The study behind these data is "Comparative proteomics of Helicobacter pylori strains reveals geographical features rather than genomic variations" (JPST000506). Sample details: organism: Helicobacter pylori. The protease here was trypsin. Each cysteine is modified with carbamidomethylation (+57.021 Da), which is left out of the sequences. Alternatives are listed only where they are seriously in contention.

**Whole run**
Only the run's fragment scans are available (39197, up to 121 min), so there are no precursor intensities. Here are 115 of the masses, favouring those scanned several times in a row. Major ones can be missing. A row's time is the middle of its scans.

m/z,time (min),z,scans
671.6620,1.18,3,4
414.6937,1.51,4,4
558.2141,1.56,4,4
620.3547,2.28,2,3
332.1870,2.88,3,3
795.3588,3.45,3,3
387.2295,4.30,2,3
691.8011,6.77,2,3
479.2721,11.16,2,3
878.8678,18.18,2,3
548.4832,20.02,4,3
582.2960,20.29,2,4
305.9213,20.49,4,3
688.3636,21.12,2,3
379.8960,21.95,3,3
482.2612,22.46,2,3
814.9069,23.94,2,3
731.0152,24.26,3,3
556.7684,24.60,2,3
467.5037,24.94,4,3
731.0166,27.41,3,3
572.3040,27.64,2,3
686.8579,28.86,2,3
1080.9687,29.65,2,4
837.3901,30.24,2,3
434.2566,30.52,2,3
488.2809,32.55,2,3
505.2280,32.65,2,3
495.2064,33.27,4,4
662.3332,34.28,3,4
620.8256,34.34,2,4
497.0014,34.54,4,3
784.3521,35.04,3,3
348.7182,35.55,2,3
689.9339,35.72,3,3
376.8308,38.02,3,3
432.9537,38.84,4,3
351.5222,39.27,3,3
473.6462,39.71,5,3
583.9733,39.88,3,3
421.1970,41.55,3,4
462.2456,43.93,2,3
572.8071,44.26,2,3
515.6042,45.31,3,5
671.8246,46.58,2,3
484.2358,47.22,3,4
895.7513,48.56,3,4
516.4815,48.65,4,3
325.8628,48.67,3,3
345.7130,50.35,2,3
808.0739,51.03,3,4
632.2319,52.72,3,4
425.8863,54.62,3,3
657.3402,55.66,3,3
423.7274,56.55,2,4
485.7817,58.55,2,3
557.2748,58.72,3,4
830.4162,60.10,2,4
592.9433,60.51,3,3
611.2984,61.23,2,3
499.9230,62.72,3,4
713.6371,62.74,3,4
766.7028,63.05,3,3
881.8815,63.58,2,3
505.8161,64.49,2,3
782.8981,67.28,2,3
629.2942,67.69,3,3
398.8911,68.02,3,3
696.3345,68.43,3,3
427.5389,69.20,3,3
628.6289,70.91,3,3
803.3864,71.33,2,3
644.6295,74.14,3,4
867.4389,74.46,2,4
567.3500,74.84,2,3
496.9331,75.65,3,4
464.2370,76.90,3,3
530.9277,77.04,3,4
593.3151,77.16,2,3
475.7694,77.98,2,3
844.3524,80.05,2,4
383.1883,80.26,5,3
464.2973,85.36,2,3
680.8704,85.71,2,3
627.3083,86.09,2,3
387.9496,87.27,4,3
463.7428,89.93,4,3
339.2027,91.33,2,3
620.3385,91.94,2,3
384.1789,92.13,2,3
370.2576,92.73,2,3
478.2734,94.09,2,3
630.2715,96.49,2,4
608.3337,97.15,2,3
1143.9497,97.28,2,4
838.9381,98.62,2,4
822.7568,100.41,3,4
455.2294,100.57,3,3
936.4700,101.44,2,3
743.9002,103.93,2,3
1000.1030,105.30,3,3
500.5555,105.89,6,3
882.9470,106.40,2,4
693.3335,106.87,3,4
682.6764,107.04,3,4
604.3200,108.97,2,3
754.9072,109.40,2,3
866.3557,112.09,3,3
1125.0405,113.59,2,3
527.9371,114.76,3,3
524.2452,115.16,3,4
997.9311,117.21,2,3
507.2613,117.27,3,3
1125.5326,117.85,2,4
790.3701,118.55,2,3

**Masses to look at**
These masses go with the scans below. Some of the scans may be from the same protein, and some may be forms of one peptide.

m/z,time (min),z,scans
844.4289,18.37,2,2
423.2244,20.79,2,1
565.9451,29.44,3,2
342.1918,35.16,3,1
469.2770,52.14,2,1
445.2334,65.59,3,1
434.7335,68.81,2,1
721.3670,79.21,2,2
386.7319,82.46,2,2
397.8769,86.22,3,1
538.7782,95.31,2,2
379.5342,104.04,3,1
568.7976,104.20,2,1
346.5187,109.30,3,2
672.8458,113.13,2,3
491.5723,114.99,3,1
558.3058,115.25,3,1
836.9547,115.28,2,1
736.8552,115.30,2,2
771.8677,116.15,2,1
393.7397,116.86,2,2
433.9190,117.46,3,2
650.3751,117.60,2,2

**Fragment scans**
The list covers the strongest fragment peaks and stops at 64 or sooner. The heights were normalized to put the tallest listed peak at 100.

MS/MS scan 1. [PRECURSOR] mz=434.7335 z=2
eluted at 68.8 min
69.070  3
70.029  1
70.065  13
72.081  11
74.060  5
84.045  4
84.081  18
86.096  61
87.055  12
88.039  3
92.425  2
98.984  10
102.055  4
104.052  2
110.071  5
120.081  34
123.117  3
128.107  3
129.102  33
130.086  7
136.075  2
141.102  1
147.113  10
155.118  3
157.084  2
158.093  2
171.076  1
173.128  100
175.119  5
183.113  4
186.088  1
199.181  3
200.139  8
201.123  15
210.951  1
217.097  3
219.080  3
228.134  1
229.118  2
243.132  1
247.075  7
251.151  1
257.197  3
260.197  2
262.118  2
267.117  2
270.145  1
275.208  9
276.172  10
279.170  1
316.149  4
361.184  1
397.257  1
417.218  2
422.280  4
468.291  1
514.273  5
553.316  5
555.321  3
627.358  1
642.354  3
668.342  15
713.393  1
Likeliest peptide: SLDMFKK, almost certain
Annotated peaks:
173.128 a2
86.096 L/I immonium
120.081 F immonium
129.102 y1-H2O
84.081 K-NH3 immonium
201.123 b2
668.342 y5
147.113 y1
276.172 internal FK
275.208 y2
130.086 y1-NH3
247.075 internal DM
553.316 y4
316.149 b3
183.113 b2-H2O
422.280 y3
219.080 internal DM-CO
257.197 y2-H2O
88.039 D immonium
229.118 internal LD
104.052 M immonium

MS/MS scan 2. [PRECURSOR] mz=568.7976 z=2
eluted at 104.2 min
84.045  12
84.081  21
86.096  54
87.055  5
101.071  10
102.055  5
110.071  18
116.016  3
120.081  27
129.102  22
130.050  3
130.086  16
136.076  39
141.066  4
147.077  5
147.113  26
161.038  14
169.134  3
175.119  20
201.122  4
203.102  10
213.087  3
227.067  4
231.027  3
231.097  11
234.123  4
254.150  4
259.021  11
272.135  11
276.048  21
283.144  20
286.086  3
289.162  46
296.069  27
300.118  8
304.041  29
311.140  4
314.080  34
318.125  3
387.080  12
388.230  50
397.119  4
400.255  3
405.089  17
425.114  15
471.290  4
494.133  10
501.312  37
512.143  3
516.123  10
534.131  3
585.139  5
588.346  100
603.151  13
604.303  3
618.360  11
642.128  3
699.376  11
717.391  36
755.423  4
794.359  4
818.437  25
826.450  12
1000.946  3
Likeliest peptide: YFAHFAGPVK, almost certain
Annotated peaks:
136.076 Y immonium
120.081 F immonium
147.113 y1
129.102 y1-H2O
84.081 K-NH3 immonium
283.144 a2
110.071 H immonium
130.086 y1-NH3
826.450 y8
618.360 y6
311.140 b2
794.359 b7
471.290 y5
755.423 y7
400.255 y4
Likely also present: CCTESLVNR/2 at m/z 569.75, with y1 175.119, y2 289.162, y3 388.230, y4 501.312, y5 588.346, y6 717.391, y7 818.437

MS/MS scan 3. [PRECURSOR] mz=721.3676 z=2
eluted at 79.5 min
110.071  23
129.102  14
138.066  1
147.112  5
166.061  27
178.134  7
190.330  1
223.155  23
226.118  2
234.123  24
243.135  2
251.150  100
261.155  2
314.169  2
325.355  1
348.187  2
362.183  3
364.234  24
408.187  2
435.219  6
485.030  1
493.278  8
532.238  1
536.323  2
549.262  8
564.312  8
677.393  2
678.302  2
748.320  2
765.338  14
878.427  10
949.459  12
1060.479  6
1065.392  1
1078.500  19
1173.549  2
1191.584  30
Likeliest peptide: LHIEALSENSSNK, almost certain
Annotated peaks:
251.150 b2
1191.584 y11
364.234 b3
110.071 H immonium
223.155 a2
1078.500 y10
129.102 y1-H2O
765.338 y7
949.459 y9
878.427 y8
493.278 b4
564.312 b5
549.262 y5
1060.479 y10-H2O
435.219 y4
147.112 y1
261.155 y2
678.302 y6
677.393 b6
348.187 y3
314.169 internal IEA
536.323 a5
748.320 y7-NH3
243.135 internal IE
532.238 y5-NH3

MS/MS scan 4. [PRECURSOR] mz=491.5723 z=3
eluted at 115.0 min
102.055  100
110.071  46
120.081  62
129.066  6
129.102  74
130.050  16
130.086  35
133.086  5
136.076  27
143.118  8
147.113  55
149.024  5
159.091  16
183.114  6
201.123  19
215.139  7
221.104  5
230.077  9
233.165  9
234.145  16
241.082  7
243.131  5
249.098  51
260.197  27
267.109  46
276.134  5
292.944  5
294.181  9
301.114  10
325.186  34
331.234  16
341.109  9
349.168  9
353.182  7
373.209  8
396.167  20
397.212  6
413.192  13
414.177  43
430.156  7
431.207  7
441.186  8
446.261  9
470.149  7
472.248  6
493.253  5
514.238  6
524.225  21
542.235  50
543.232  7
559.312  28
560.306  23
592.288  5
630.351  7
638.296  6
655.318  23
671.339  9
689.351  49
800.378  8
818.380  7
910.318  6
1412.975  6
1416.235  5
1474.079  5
Likeliest peptide: EHFQLEENDALK, almost certain
Annotated peaks:
102.055 a1
129.102 y1-H2O
120.081 F immonium
147.113 y1
249.098 b2-H2O
542.235 b4
689.351 y6
267.109 b2
110.071 H immonium
414.177 b3
130.086 y1-NH3
260.197 y2
560.306 y5
655.318 b5
524.225 b4-H2O
396.167 b3-H2O
331.234 y3
413.192 internal HFQ
301.114 internal NDA
446.261 y4
230.077 internal ND
671.339 y6-H2O
800.378 y7-H2O
430.156 internal ENDA
215.139 internal LE-CO
638.296 b5-NH3
514.238 a4
243.131 internal LE
276.134 internal FQ

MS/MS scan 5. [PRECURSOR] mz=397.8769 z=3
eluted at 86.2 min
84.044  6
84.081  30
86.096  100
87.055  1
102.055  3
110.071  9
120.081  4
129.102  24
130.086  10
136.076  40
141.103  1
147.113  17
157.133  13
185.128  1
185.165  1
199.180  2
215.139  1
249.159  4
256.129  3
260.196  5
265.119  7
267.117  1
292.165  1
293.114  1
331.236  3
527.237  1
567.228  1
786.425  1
Likeliest peptide: IYENGFHALK, highly likely
Annotated peaks:
86.096 L/I immonium
136.076 Y immonium
84.081 K-NH3 immonium
129.102 y1-H2O
147.113 y1
157.133 internal AL-CO
130.086 y1-NH3
110.071 H immonium
265.119 internal YE-CO
84.044 E-H2O immonium
260.196 y2
120.081 F immonium
249.159 a2
102.055 E immonium
331.236 y3
786.425 y7
87.055 N immonium
185.128 internal AL
293.114 internal YE

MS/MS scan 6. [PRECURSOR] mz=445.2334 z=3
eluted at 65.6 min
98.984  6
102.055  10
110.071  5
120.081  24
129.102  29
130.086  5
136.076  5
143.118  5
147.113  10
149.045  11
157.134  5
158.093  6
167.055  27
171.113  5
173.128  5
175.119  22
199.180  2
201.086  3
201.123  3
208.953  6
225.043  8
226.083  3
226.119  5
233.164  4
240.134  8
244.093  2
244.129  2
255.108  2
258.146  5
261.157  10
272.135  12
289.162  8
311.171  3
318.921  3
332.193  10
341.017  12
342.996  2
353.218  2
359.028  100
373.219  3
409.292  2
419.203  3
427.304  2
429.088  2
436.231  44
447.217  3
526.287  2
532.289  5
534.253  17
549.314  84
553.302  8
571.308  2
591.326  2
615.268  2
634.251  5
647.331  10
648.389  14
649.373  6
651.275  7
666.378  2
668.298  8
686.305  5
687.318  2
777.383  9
Likeliest peptide: EKNENAVLFNR, almost certain
Annotated peaks:
549.314 y4
436.231 y3
120.081 F immonium
175.119 y1
648.389 y5
272.135 y2-NH3
102.055 a1
668.298 b6-H2O
289.162 y2
240.134 b2-H2O
158.093 y1-NH3
171.113 internal AV
686.305 b6
258.146 b2
143.118 internal AV-CO
532.289 y4-NH3
226.083 internal NE-H2O
419.203 y3-NH3
244.093 internal NE
615.268 b5
Likely also present: EKAELIISDANK/3 at m/z 444.25, with y1 147.113, y2 261.157, y3 332.193, y4 447.217, y5 534.253, b5 571.308, y6 647.331

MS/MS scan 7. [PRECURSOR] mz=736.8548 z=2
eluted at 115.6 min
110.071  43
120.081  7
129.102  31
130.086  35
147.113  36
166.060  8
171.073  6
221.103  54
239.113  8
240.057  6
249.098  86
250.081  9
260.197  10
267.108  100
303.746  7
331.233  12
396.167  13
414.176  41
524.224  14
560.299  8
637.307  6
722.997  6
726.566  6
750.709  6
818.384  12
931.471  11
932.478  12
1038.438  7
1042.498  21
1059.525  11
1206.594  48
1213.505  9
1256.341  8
The same neutral mass as scan 4, at another charge. The peaks in common include that scan's b2, b3, y1, y2, y3 and y5.
Likeliest peptide: EHFQLEENDALK, almost certain
Annotated peaks:
267.108 b2
249.098 b2-H2O
1206.594 y10
110.071 H immonium
414.176 b3
147.113 y1
130.086 y1-NH3
129.102 y1-H2O
1042.498 y9-NH3
524.224 b4-H2O
396.167 b3-H2O
331.233 y3
818.384 y7
932.478 y8 isotope
1059.525 y9
931.471 y8
260.197 y2
1213.505 b10
560.299 y5
239.113 a2
120.081 F immonium
637.307 b5-H2O

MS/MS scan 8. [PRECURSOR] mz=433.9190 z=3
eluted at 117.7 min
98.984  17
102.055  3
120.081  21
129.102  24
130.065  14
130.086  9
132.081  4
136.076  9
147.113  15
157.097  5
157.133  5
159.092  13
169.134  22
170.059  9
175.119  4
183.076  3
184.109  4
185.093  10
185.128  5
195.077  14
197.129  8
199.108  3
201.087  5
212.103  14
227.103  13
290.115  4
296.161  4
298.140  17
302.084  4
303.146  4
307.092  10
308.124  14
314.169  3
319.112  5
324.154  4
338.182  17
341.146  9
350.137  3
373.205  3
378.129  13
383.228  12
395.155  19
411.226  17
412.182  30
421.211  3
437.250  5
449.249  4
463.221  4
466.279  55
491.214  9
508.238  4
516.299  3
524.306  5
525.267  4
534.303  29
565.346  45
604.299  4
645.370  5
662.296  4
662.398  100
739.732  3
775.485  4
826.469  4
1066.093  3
Likeliest peptide: NPEAILPVYRK, almost certain
Annotated peaks:
662.398 y5
466.279 y3
565.346 y4
412.182 b4
129.102 y1-H2O
169.134 internal PV-CO
395.155 b4-NH3
411.226 internal PEAI
298.140 internal PEA
147.113 y1
195.077 b2-NH3
212.103 b2
227.103 internal PE
130.086 y1-NH3
341.146 b3
136.076 Y immonium
197.129 internal PV
157.133 internal AI-CO
201.087 internal EA
185.128 internal AI
645.370 y5-NH3
524.306 internal PEAIL
775.485 y6
296.161 internal EAI-H2O
525.267 b5
184.109 a2
508.238 b5-NH3
449.249 y3-NH3
102.055 E immonium
199.108 internal PE-CO
183.076 internal EA-H2O
314.169 internal EAI

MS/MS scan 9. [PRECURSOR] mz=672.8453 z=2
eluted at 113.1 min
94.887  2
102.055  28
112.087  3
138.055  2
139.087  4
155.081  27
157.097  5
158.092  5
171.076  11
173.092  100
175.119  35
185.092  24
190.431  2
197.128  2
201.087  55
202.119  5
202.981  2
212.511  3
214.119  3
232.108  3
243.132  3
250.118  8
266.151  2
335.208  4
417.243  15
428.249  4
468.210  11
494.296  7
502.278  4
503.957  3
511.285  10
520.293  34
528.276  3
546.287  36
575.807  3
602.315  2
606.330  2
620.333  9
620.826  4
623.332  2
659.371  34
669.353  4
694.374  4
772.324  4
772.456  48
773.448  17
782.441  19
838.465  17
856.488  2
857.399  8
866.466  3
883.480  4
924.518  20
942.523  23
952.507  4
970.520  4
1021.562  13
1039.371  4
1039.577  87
Likeliest peptide: unidentified

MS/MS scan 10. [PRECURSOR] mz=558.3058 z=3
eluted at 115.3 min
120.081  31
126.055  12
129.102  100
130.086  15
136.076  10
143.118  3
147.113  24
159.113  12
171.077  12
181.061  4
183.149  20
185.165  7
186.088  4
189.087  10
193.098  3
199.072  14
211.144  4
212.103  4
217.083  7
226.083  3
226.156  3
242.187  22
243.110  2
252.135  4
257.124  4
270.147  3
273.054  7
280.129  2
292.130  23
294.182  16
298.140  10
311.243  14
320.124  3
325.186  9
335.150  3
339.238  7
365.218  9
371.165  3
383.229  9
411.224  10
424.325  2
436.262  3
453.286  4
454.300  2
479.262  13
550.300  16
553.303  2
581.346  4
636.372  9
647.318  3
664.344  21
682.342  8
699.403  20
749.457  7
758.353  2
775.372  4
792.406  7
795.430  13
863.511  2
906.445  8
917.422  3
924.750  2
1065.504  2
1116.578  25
Likeliest peptide: ESVLKPLNQNANAFK, almost certain
Annotated peaks:
129.102 y1-H2O
120.081 F immonium
1116.578 y10
147.113 y1
242.187 internal LK
664.344 y6
183.149 internal PL-CO
550.300 y5
294.182 y2
130.086 y1-NH3
199.072 b2-H2O
479.262 y4
189.087 a2
298.140 b3-H2O
411.224 b4-H2O
365.218 y3
636.372 b6-H2O
325.186 internal PLN
906.445 y8
749.457 b7-H2O
792.406 y7
339.238 internal LKP
217.083 b2
186.088 internal NA
775.372 y7-NH3
257.124 internal ANA
453.286 internal KPLN
211.144 internal PL
371.165 internal NANA
226.156 internal KP
647.318 y6-NH3
553.303 b10-H2O(2+)
243.110 internal NQ

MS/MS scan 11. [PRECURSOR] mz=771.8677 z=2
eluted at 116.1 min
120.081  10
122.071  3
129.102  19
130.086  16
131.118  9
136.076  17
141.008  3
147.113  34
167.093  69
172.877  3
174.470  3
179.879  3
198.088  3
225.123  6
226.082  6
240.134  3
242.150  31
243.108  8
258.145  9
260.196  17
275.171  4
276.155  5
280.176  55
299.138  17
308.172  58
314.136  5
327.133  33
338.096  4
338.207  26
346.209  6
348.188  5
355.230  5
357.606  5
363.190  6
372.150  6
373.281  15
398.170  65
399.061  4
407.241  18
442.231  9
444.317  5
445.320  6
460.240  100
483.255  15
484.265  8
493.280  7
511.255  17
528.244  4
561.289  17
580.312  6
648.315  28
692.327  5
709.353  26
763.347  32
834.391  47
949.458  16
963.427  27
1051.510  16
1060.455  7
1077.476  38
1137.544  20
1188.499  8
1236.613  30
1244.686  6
Likeliest peptide: (-17.03)-QILQNEADSTPSEK, almost certain
Annotated peaks:
460.240 y4
834.391 y8
1077.476 y10
147.113 y1
763.347 y7
242.150 internal LQ
648.315 y6
963.427 y9
709.353 b6
338.207 b3
129.102 y1-H2O
561.289 y5
130.086 y1-NH3
442.231 y4-H2O
258.145 y2-H2O
1188.499 y11-NH3
243.108 internal QN
1060.455 y10-NH3
225.123 b2
580.312 b5
372.150 internal QNE
363.190 y3
692.327 b6-NH3
276.155 y2
314.136 internal PSE

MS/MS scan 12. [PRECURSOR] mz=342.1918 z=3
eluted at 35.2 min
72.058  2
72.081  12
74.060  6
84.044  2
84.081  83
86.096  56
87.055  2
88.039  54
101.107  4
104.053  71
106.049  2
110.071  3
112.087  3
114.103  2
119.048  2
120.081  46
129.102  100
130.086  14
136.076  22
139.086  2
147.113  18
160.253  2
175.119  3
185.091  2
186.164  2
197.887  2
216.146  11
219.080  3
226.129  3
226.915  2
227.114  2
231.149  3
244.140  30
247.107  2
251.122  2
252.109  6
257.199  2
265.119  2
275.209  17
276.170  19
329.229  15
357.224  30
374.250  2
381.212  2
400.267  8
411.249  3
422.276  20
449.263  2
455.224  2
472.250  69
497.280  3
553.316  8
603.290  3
Relative to scan 1, the neutral mass is about 156.10 Da heavier. Shared peaks include that scan's y1, y2, y3 and y4. Moved by the same mass: scan 1's b2 to 357.224 (b3 here), b3 to 472.250 (b4 here).
Likeliest peptide: RSLDMFKK, almost certain
Annotated peaks:
129.102 y1-H2O
84.081 K-NH3 immonium
104.053 M immonium
472.250 b4
86.096 L/I immonium
88.039 D immonium
120.081 F immonium
357.224 b3
244.140 b2
422.276 y3
276.170 internal FK
147.113 y1
275.209 y2
329.229 a3
130.086 y1-NH3
216.146 a2
553.316 y4
74.060 y1(2+)
101.107 K immonium
112.087 R-NH3 immonium
603.290 b5
226.129 b2-H2O
257.199 y2-H2O
227.114 b2-NH3
455.224 b4-NH3

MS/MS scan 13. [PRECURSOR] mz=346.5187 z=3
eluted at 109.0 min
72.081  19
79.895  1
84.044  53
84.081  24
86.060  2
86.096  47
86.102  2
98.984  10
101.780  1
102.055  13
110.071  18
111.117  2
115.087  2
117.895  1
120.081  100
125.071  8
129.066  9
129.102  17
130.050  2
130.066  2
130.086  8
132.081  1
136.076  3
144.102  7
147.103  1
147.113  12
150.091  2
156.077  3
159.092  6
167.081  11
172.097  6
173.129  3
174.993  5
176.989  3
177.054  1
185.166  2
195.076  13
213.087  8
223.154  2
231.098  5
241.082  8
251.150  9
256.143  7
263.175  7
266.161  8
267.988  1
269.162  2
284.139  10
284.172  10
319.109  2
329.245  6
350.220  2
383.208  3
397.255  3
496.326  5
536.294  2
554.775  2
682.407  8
Likeliest peptide: EEPWVLHK, almost certain
Annotated peaks:
84.044 E-H2O immonium
86.096 L/I immonium
84.081 K-NH3 immonium
72.081 V immonium
110.071 H immonium
129.102 y1-H2O
102.055 a1
147.113 y1
284.172 y2
130.086 y1-NH3
266.161 y2-H2O
682.407 y5
241.082 b2-H2O
159.092 W immonium
496.326 y4
231.098 a2
397.255 y3
383.208 internal PWV
350.220 internal VLH

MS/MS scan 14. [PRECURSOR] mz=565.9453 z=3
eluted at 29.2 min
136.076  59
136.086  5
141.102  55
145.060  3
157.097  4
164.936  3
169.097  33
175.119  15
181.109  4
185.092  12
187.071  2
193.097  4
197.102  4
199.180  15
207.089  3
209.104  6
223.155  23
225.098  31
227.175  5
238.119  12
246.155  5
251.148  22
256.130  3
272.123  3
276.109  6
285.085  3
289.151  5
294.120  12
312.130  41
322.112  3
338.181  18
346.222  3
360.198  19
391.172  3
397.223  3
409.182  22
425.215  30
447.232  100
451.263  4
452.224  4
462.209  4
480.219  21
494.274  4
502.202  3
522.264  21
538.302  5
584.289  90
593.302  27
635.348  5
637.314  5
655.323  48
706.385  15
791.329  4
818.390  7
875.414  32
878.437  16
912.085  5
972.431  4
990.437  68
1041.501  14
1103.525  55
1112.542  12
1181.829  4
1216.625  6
Likeliest peptide: no peptide assigned

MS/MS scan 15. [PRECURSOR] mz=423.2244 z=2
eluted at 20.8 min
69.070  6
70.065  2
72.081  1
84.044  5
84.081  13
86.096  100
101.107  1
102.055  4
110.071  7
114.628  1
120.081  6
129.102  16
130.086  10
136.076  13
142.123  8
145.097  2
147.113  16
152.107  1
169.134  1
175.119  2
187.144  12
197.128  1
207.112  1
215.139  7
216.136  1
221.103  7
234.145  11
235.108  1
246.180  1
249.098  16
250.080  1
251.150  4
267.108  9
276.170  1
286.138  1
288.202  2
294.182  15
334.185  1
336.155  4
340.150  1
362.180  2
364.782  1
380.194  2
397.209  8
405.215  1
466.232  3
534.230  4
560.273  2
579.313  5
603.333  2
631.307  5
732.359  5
Likeliest peptide: ITAYYSK, almost certain
Annotated peaks:
86.096 L/I immonium
129.102 y1-H2O
147.113 y1
136.076 Y immonium
84.081 K-NH3 immonium
187.144 a2
234.145 y2
130.086 y1-NH3
397.209 y3
215.139 b2
631.307 y5
732.359 y6
336.155 internal TAY
560.273 y4
207.112 internal AY-CO
235.108 internal AY
101.107 K immonium
216.136 y2-H2O
197.128 b2-H2O

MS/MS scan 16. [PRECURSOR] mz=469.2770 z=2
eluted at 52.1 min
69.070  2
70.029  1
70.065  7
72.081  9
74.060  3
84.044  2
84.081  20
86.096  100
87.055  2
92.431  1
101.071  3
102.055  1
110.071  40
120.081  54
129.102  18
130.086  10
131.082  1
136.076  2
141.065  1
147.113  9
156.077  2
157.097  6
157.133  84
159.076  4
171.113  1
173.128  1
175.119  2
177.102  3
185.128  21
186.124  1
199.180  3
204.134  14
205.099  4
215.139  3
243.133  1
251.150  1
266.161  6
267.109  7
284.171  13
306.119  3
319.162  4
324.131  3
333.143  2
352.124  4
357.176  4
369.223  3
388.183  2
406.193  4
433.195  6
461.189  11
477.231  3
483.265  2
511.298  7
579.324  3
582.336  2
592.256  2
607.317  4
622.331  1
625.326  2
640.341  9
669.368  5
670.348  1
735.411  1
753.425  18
Likeliest peptide: AILENLHK, almost certain
Annotated peaks:
86.096 L/I immonium
157.133 a2
110.071 H immonium
185.128 b2
84.081 K-NH3 immonium
753.425 y6
129.102 y1-H2O
284.171 y2
130.086 y1-NH3
147.113 y1
640.341 y5
511.298 y4
266.161 y2-H2O
357.176 internal LEN
215.139 internal LE-CO
84.044 E-H2O immonium
87.055 N immonium
102.055 E immonium
735.411 y6-H2O
251.150 internal LH
243.133 internal LE
622.331 y5-H2O

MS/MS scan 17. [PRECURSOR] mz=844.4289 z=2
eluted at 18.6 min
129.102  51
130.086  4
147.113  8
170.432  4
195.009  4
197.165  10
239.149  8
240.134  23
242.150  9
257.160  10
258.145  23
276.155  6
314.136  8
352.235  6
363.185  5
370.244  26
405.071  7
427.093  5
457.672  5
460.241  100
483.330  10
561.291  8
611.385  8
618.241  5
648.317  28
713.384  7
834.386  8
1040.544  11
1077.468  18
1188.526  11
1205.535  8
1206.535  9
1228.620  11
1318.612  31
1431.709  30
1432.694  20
Against scan 11, the neutral mass is about 145.12 Da heavier. Recurring here: scan 11's y1, y2, y3, y4, y5, y6, y8 and y10. Shifted by that mass: that scan's b2 to 370.244 (b3 here), b3 to 483.330 (b4 here).
Likeliest peptide: KQILQNEADSTPSEK, almost certain
Annotated peaks:
460.241 y4
129.102 y1-H2O
1318.612 y12
1431.709 y13
648.317 y6
370.244 b3
258.145 y2-H2O
240.134 b2-NH3
1077.468 y10
1040.544 b9
1228.620 b11
257.160 b2
483.330 b4
242.150 internal QI
1206.535 y11 isotope
314.136 internal PSE
834.386 y8
147.113 y1
239.149 b2-H2O
611.385 b5
1205.535 y11
561.291 y5
276.155 y2
352.235 b3-H2O
363.185 y3
130.086 y1-NH3

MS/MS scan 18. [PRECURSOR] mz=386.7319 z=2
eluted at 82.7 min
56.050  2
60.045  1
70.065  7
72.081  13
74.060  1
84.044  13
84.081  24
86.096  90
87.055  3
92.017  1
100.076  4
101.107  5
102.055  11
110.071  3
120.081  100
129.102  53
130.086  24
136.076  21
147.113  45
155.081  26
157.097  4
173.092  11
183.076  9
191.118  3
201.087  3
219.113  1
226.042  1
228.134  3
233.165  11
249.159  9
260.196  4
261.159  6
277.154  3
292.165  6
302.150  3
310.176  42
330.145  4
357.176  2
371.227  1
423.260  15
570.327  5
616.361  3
Likeliest peptide: GVNLELK, about even
Annotated peaks:
86.096 L/I immonium
129.102 a2
147.113 y1
84.081 K-NH3 immonium
130.086 y1-NH3
84.044 E-H2O immonium
72.081 V immonium
102.055 E immonium
101.107 K immonium
260.196 y2
157.097 b2
616.361 y5
87.055 N immonium
357.176 internal NLE
371.227 y3-H2O

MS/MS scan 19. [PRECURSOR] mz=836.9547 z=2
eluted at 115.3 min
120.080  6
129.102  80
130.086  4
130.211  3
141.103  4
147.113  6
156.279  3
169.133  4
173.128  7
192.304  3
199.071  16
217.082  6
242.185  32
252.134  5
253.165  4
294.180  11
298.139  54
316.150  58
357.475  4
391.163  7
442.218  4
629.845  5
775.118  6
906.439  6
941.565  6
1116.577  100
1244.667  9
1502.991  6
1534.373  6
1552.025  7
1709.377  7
Same neutral mass as scan 10, in a different charge state and at about the same time. Shared peaks include scan 10's b2, y1, y2, y8 and y10.
Likeliest peptide: ESVLKPLNQNANAFK, almost certain
Annotated peaks:
1116.577 y10
129.102 y1-H2O
316.150 b3
298.139 b3-H2O
242.185 internal LK
199.071 b2-H2O
294.180 y2
1244.667 y11
147.113 y1
217.082 b2
906.439 y8
120.080 F immonium
130.086 y1-NH3

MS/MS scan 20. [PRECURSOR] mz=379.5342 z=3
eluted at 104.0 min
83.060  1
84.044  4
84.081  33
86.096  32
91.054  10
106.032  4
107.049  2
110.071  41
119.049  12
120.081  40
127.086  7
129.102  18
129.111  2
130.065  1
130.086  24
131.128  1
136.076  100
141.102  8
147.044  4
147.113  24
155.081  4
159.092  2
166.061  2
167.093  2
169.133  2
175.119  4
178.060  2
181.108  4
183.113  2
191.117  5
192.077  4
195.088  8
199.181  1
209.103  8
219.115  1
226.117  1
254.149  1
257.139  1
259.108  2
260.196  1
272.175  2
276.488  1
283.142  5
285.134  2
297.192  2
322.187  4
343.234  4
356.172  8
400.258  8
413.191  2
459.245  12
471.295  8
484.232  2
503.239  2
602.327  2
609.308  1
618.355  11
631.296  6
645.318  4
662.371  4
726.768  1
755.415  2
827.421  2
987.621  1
The same neutral mass as scan 2, in a different charge state and at about the same time. The peaks in common include that scan's y1, y4, y5, y6 and y7.
Likeliest peptide: YFAHFAGPVK, almost certain
Annotated peaks:
136.076 Y immonium
110.071 H immonium
120.081 F immonium
84.081 K-NH3 immonium
130.086 y1-NH3
147.113 y1
129.102 y1-H2O
618.355 y6
400.258 y4
356.172 internal FAH
471.295 y5
209.103 internal AH
127.086 internal GP-CO
283.142 a2
191.117 internal FA-CO
155.081 internal GP
343.234 y3
181.108 internal AH-CO
285.134 internal HF
755.415 y7
503.239 internal FAHF
413.191 internal HFAG
254.149 internal GPV
219.115 internal FA
226.117 internal AGP
257.139 internal HF-CO

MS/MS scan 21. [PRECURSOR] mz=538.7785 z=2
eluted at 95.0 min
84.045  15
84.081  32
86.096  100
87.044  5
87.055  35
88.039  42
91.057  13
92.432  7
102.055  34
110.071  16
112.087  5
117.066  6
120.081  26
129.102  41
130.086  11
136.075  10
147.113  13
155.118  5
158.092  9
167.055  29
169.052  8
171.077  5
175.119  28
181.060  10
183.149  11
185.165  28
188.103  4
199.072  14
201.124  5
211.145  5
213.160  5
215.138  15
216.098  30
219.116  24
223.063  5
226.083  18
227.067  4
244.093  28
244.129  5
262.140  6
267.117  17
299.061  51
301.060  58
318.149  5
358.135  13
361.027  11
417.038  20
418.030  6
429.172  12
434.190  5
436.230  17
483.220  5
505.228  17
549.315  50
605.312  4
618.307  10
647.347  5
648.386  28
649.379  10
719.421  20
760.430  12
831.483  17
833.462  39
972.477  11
Relative to scan 6, this peptide measures about 257.14 Da lighter. Recurring here: scan 6's y1, y3, y4 and y5. Moved by the same mass: scan 6's b5 to 358.135 (b3 here), b6 to 429.172 (b4 here).
Likeliest peptide: NENAVLFNR, almost certain
Annotated peaks:
86.096 L/I immonium
549.315 y4
833.462 y7
87.055 a1
102.055 E immonium
216.098 a2
648.386 y5
175.119 y1
244.093 b2
120.081 F immonium
719.421 y6
226.083 b2-H2O
436.230 y3
84.045 E-H2O immonium
358.135 b3
429.172 b4
158.092 y1-NH3
112.087 R-NH3 immonium
227.067 b2-NH3

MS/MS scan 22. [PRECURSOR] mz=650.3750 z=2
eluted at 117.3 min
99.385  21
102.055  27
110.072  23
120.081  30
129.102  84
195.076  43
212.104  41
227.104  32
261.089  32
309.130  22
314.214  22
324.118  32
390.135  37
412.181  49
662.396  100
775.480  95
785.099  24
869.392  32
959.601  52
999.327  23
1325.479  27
The same neutral mass as scan 8, at another charge and at about the same time. Recurring here: scan 8's b2, b4, y5 and y6.
Likeliest peptide: NPEAILPVYRK, almost certain
Annotated peaks:
662.396 y5
775.480 y6
129.102 y1-H2O
959.601 y8
412.181 b4
195.076 b2-NH3
212.104 b2
324.118 b3-NH3
227.104 internal PE
102.055 E immonium

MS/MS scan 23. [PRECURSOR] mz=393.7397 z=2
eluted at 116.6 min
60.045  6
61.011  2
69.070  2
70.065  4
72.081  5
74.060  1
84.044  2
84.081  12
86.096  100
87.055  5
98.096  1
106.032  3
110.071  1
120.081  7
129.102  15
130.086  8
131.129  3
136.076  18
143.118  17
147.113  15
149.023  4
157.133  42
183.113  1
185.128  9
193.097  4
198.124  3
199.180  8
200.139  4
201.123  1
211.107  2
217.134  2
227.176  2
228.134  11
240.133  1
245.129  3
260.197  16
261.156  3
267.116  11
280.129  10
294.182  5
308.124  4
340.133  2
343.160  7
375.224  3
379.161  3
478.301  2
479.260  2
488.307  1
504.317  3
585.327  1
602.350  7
Likeliest peptide: ALNLDIK, highly likely
Annotated peaks:
86.096 L/I immonium
157.133 a2
260.197 y2
147.113 y1
129.102 y1-H2O
84.081 K-NH3 immonium
228.134 internal LN
185.128 b2
130.086 y1-NH3
343.160 internal NLD
602.350 y5
87.055 N immonium
200.139 internal LN-CO
375.224 y3
488.307 y4
585.327 y5-NH3

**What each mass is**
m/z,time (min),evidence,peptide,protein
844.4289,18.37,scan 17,KQILQNEADSTPSEK,HP_0135
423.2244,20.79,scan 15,ITAYYSK,metG
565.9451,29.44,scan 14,unknown,-
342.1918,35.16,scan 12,RSLDMFKK,mrp
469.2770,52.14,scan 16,AILENLHK,Uncharacterized protein (A0AB36KD79)
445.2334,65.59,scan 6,EKNENAVLFNR,Uncharacterized protein (A0AB36KD79)
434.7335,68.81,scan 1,SLDMFKK,mrp
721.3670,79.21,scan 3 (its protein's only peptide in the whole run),LHIEALSENSSNK,Cupin (A0A2A6S4W4) (rests on one peptide)
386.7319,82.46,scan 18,GVNLELK (uncertain),"metN, if the peptide is right"
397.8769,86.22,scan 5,IYENGFHALK,metN
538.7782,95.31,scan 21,NENAVLFNR,Uncharacterized protein (A0AB36KD79)
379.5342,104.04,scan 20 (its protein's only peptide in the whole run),YFAHFAGPVK,atpB (rests on one peptide)
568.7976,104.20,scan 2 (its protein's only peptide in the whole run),YFAHFAGPVK,atpB (rests on one peptide)
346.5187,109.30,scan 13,EEPWVLHK,metG
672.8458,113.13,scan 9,unknown,-
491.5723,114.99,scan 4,EHFQLEENDALK,3'-5' exonuclease (A0ABD7CCB3)
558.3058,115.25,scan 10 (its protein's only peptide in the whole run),ESVLKPLNQNANAFK,dnaX (rests on one peptide)
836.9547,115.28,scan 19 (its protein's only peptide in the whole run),ESVLKPLNQNANAFK,dnaX (rests on one peptide)
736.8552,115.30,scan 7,EHFQLEENDALK,3'-5' exonuclease (A0ABD7CCB3)
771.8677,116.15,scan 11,(-17.03)-QILQNEADSTPSEK,HP_0135
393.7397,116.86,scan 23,ALNLDIK,mrp
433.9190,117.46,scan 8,NPEAILPVYRK,metG
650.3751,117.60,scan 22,NPEAILPVYRK,metG

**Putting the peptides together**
- Scans 1, 12 and 23: 3 peptides of Iron-sulfur cluster carrier protein (mrp, O24999). These scans cover residues 71-77 and 250-257 of its 368 residues.
- Scans 6, 16 and 21: 3 peptides of Uncharacterized protein (B0X41_04690, A0AB36KD79). These scans cover residues 102-112 and 155-162 of its 163 residues.
- Scans 8, 13, 15 and 22: 3 peptides of Methionine--tRNA ligase (metG, P56127). These scans cover residues 180-190, 381-387 and 429-436 of its 650 residues.
- Scans 11 and 17: 2 peptides of Uncharacterized protein HP_0135 (HP_0135, P64655). These scans cover residues 22-36 of its 44 residues.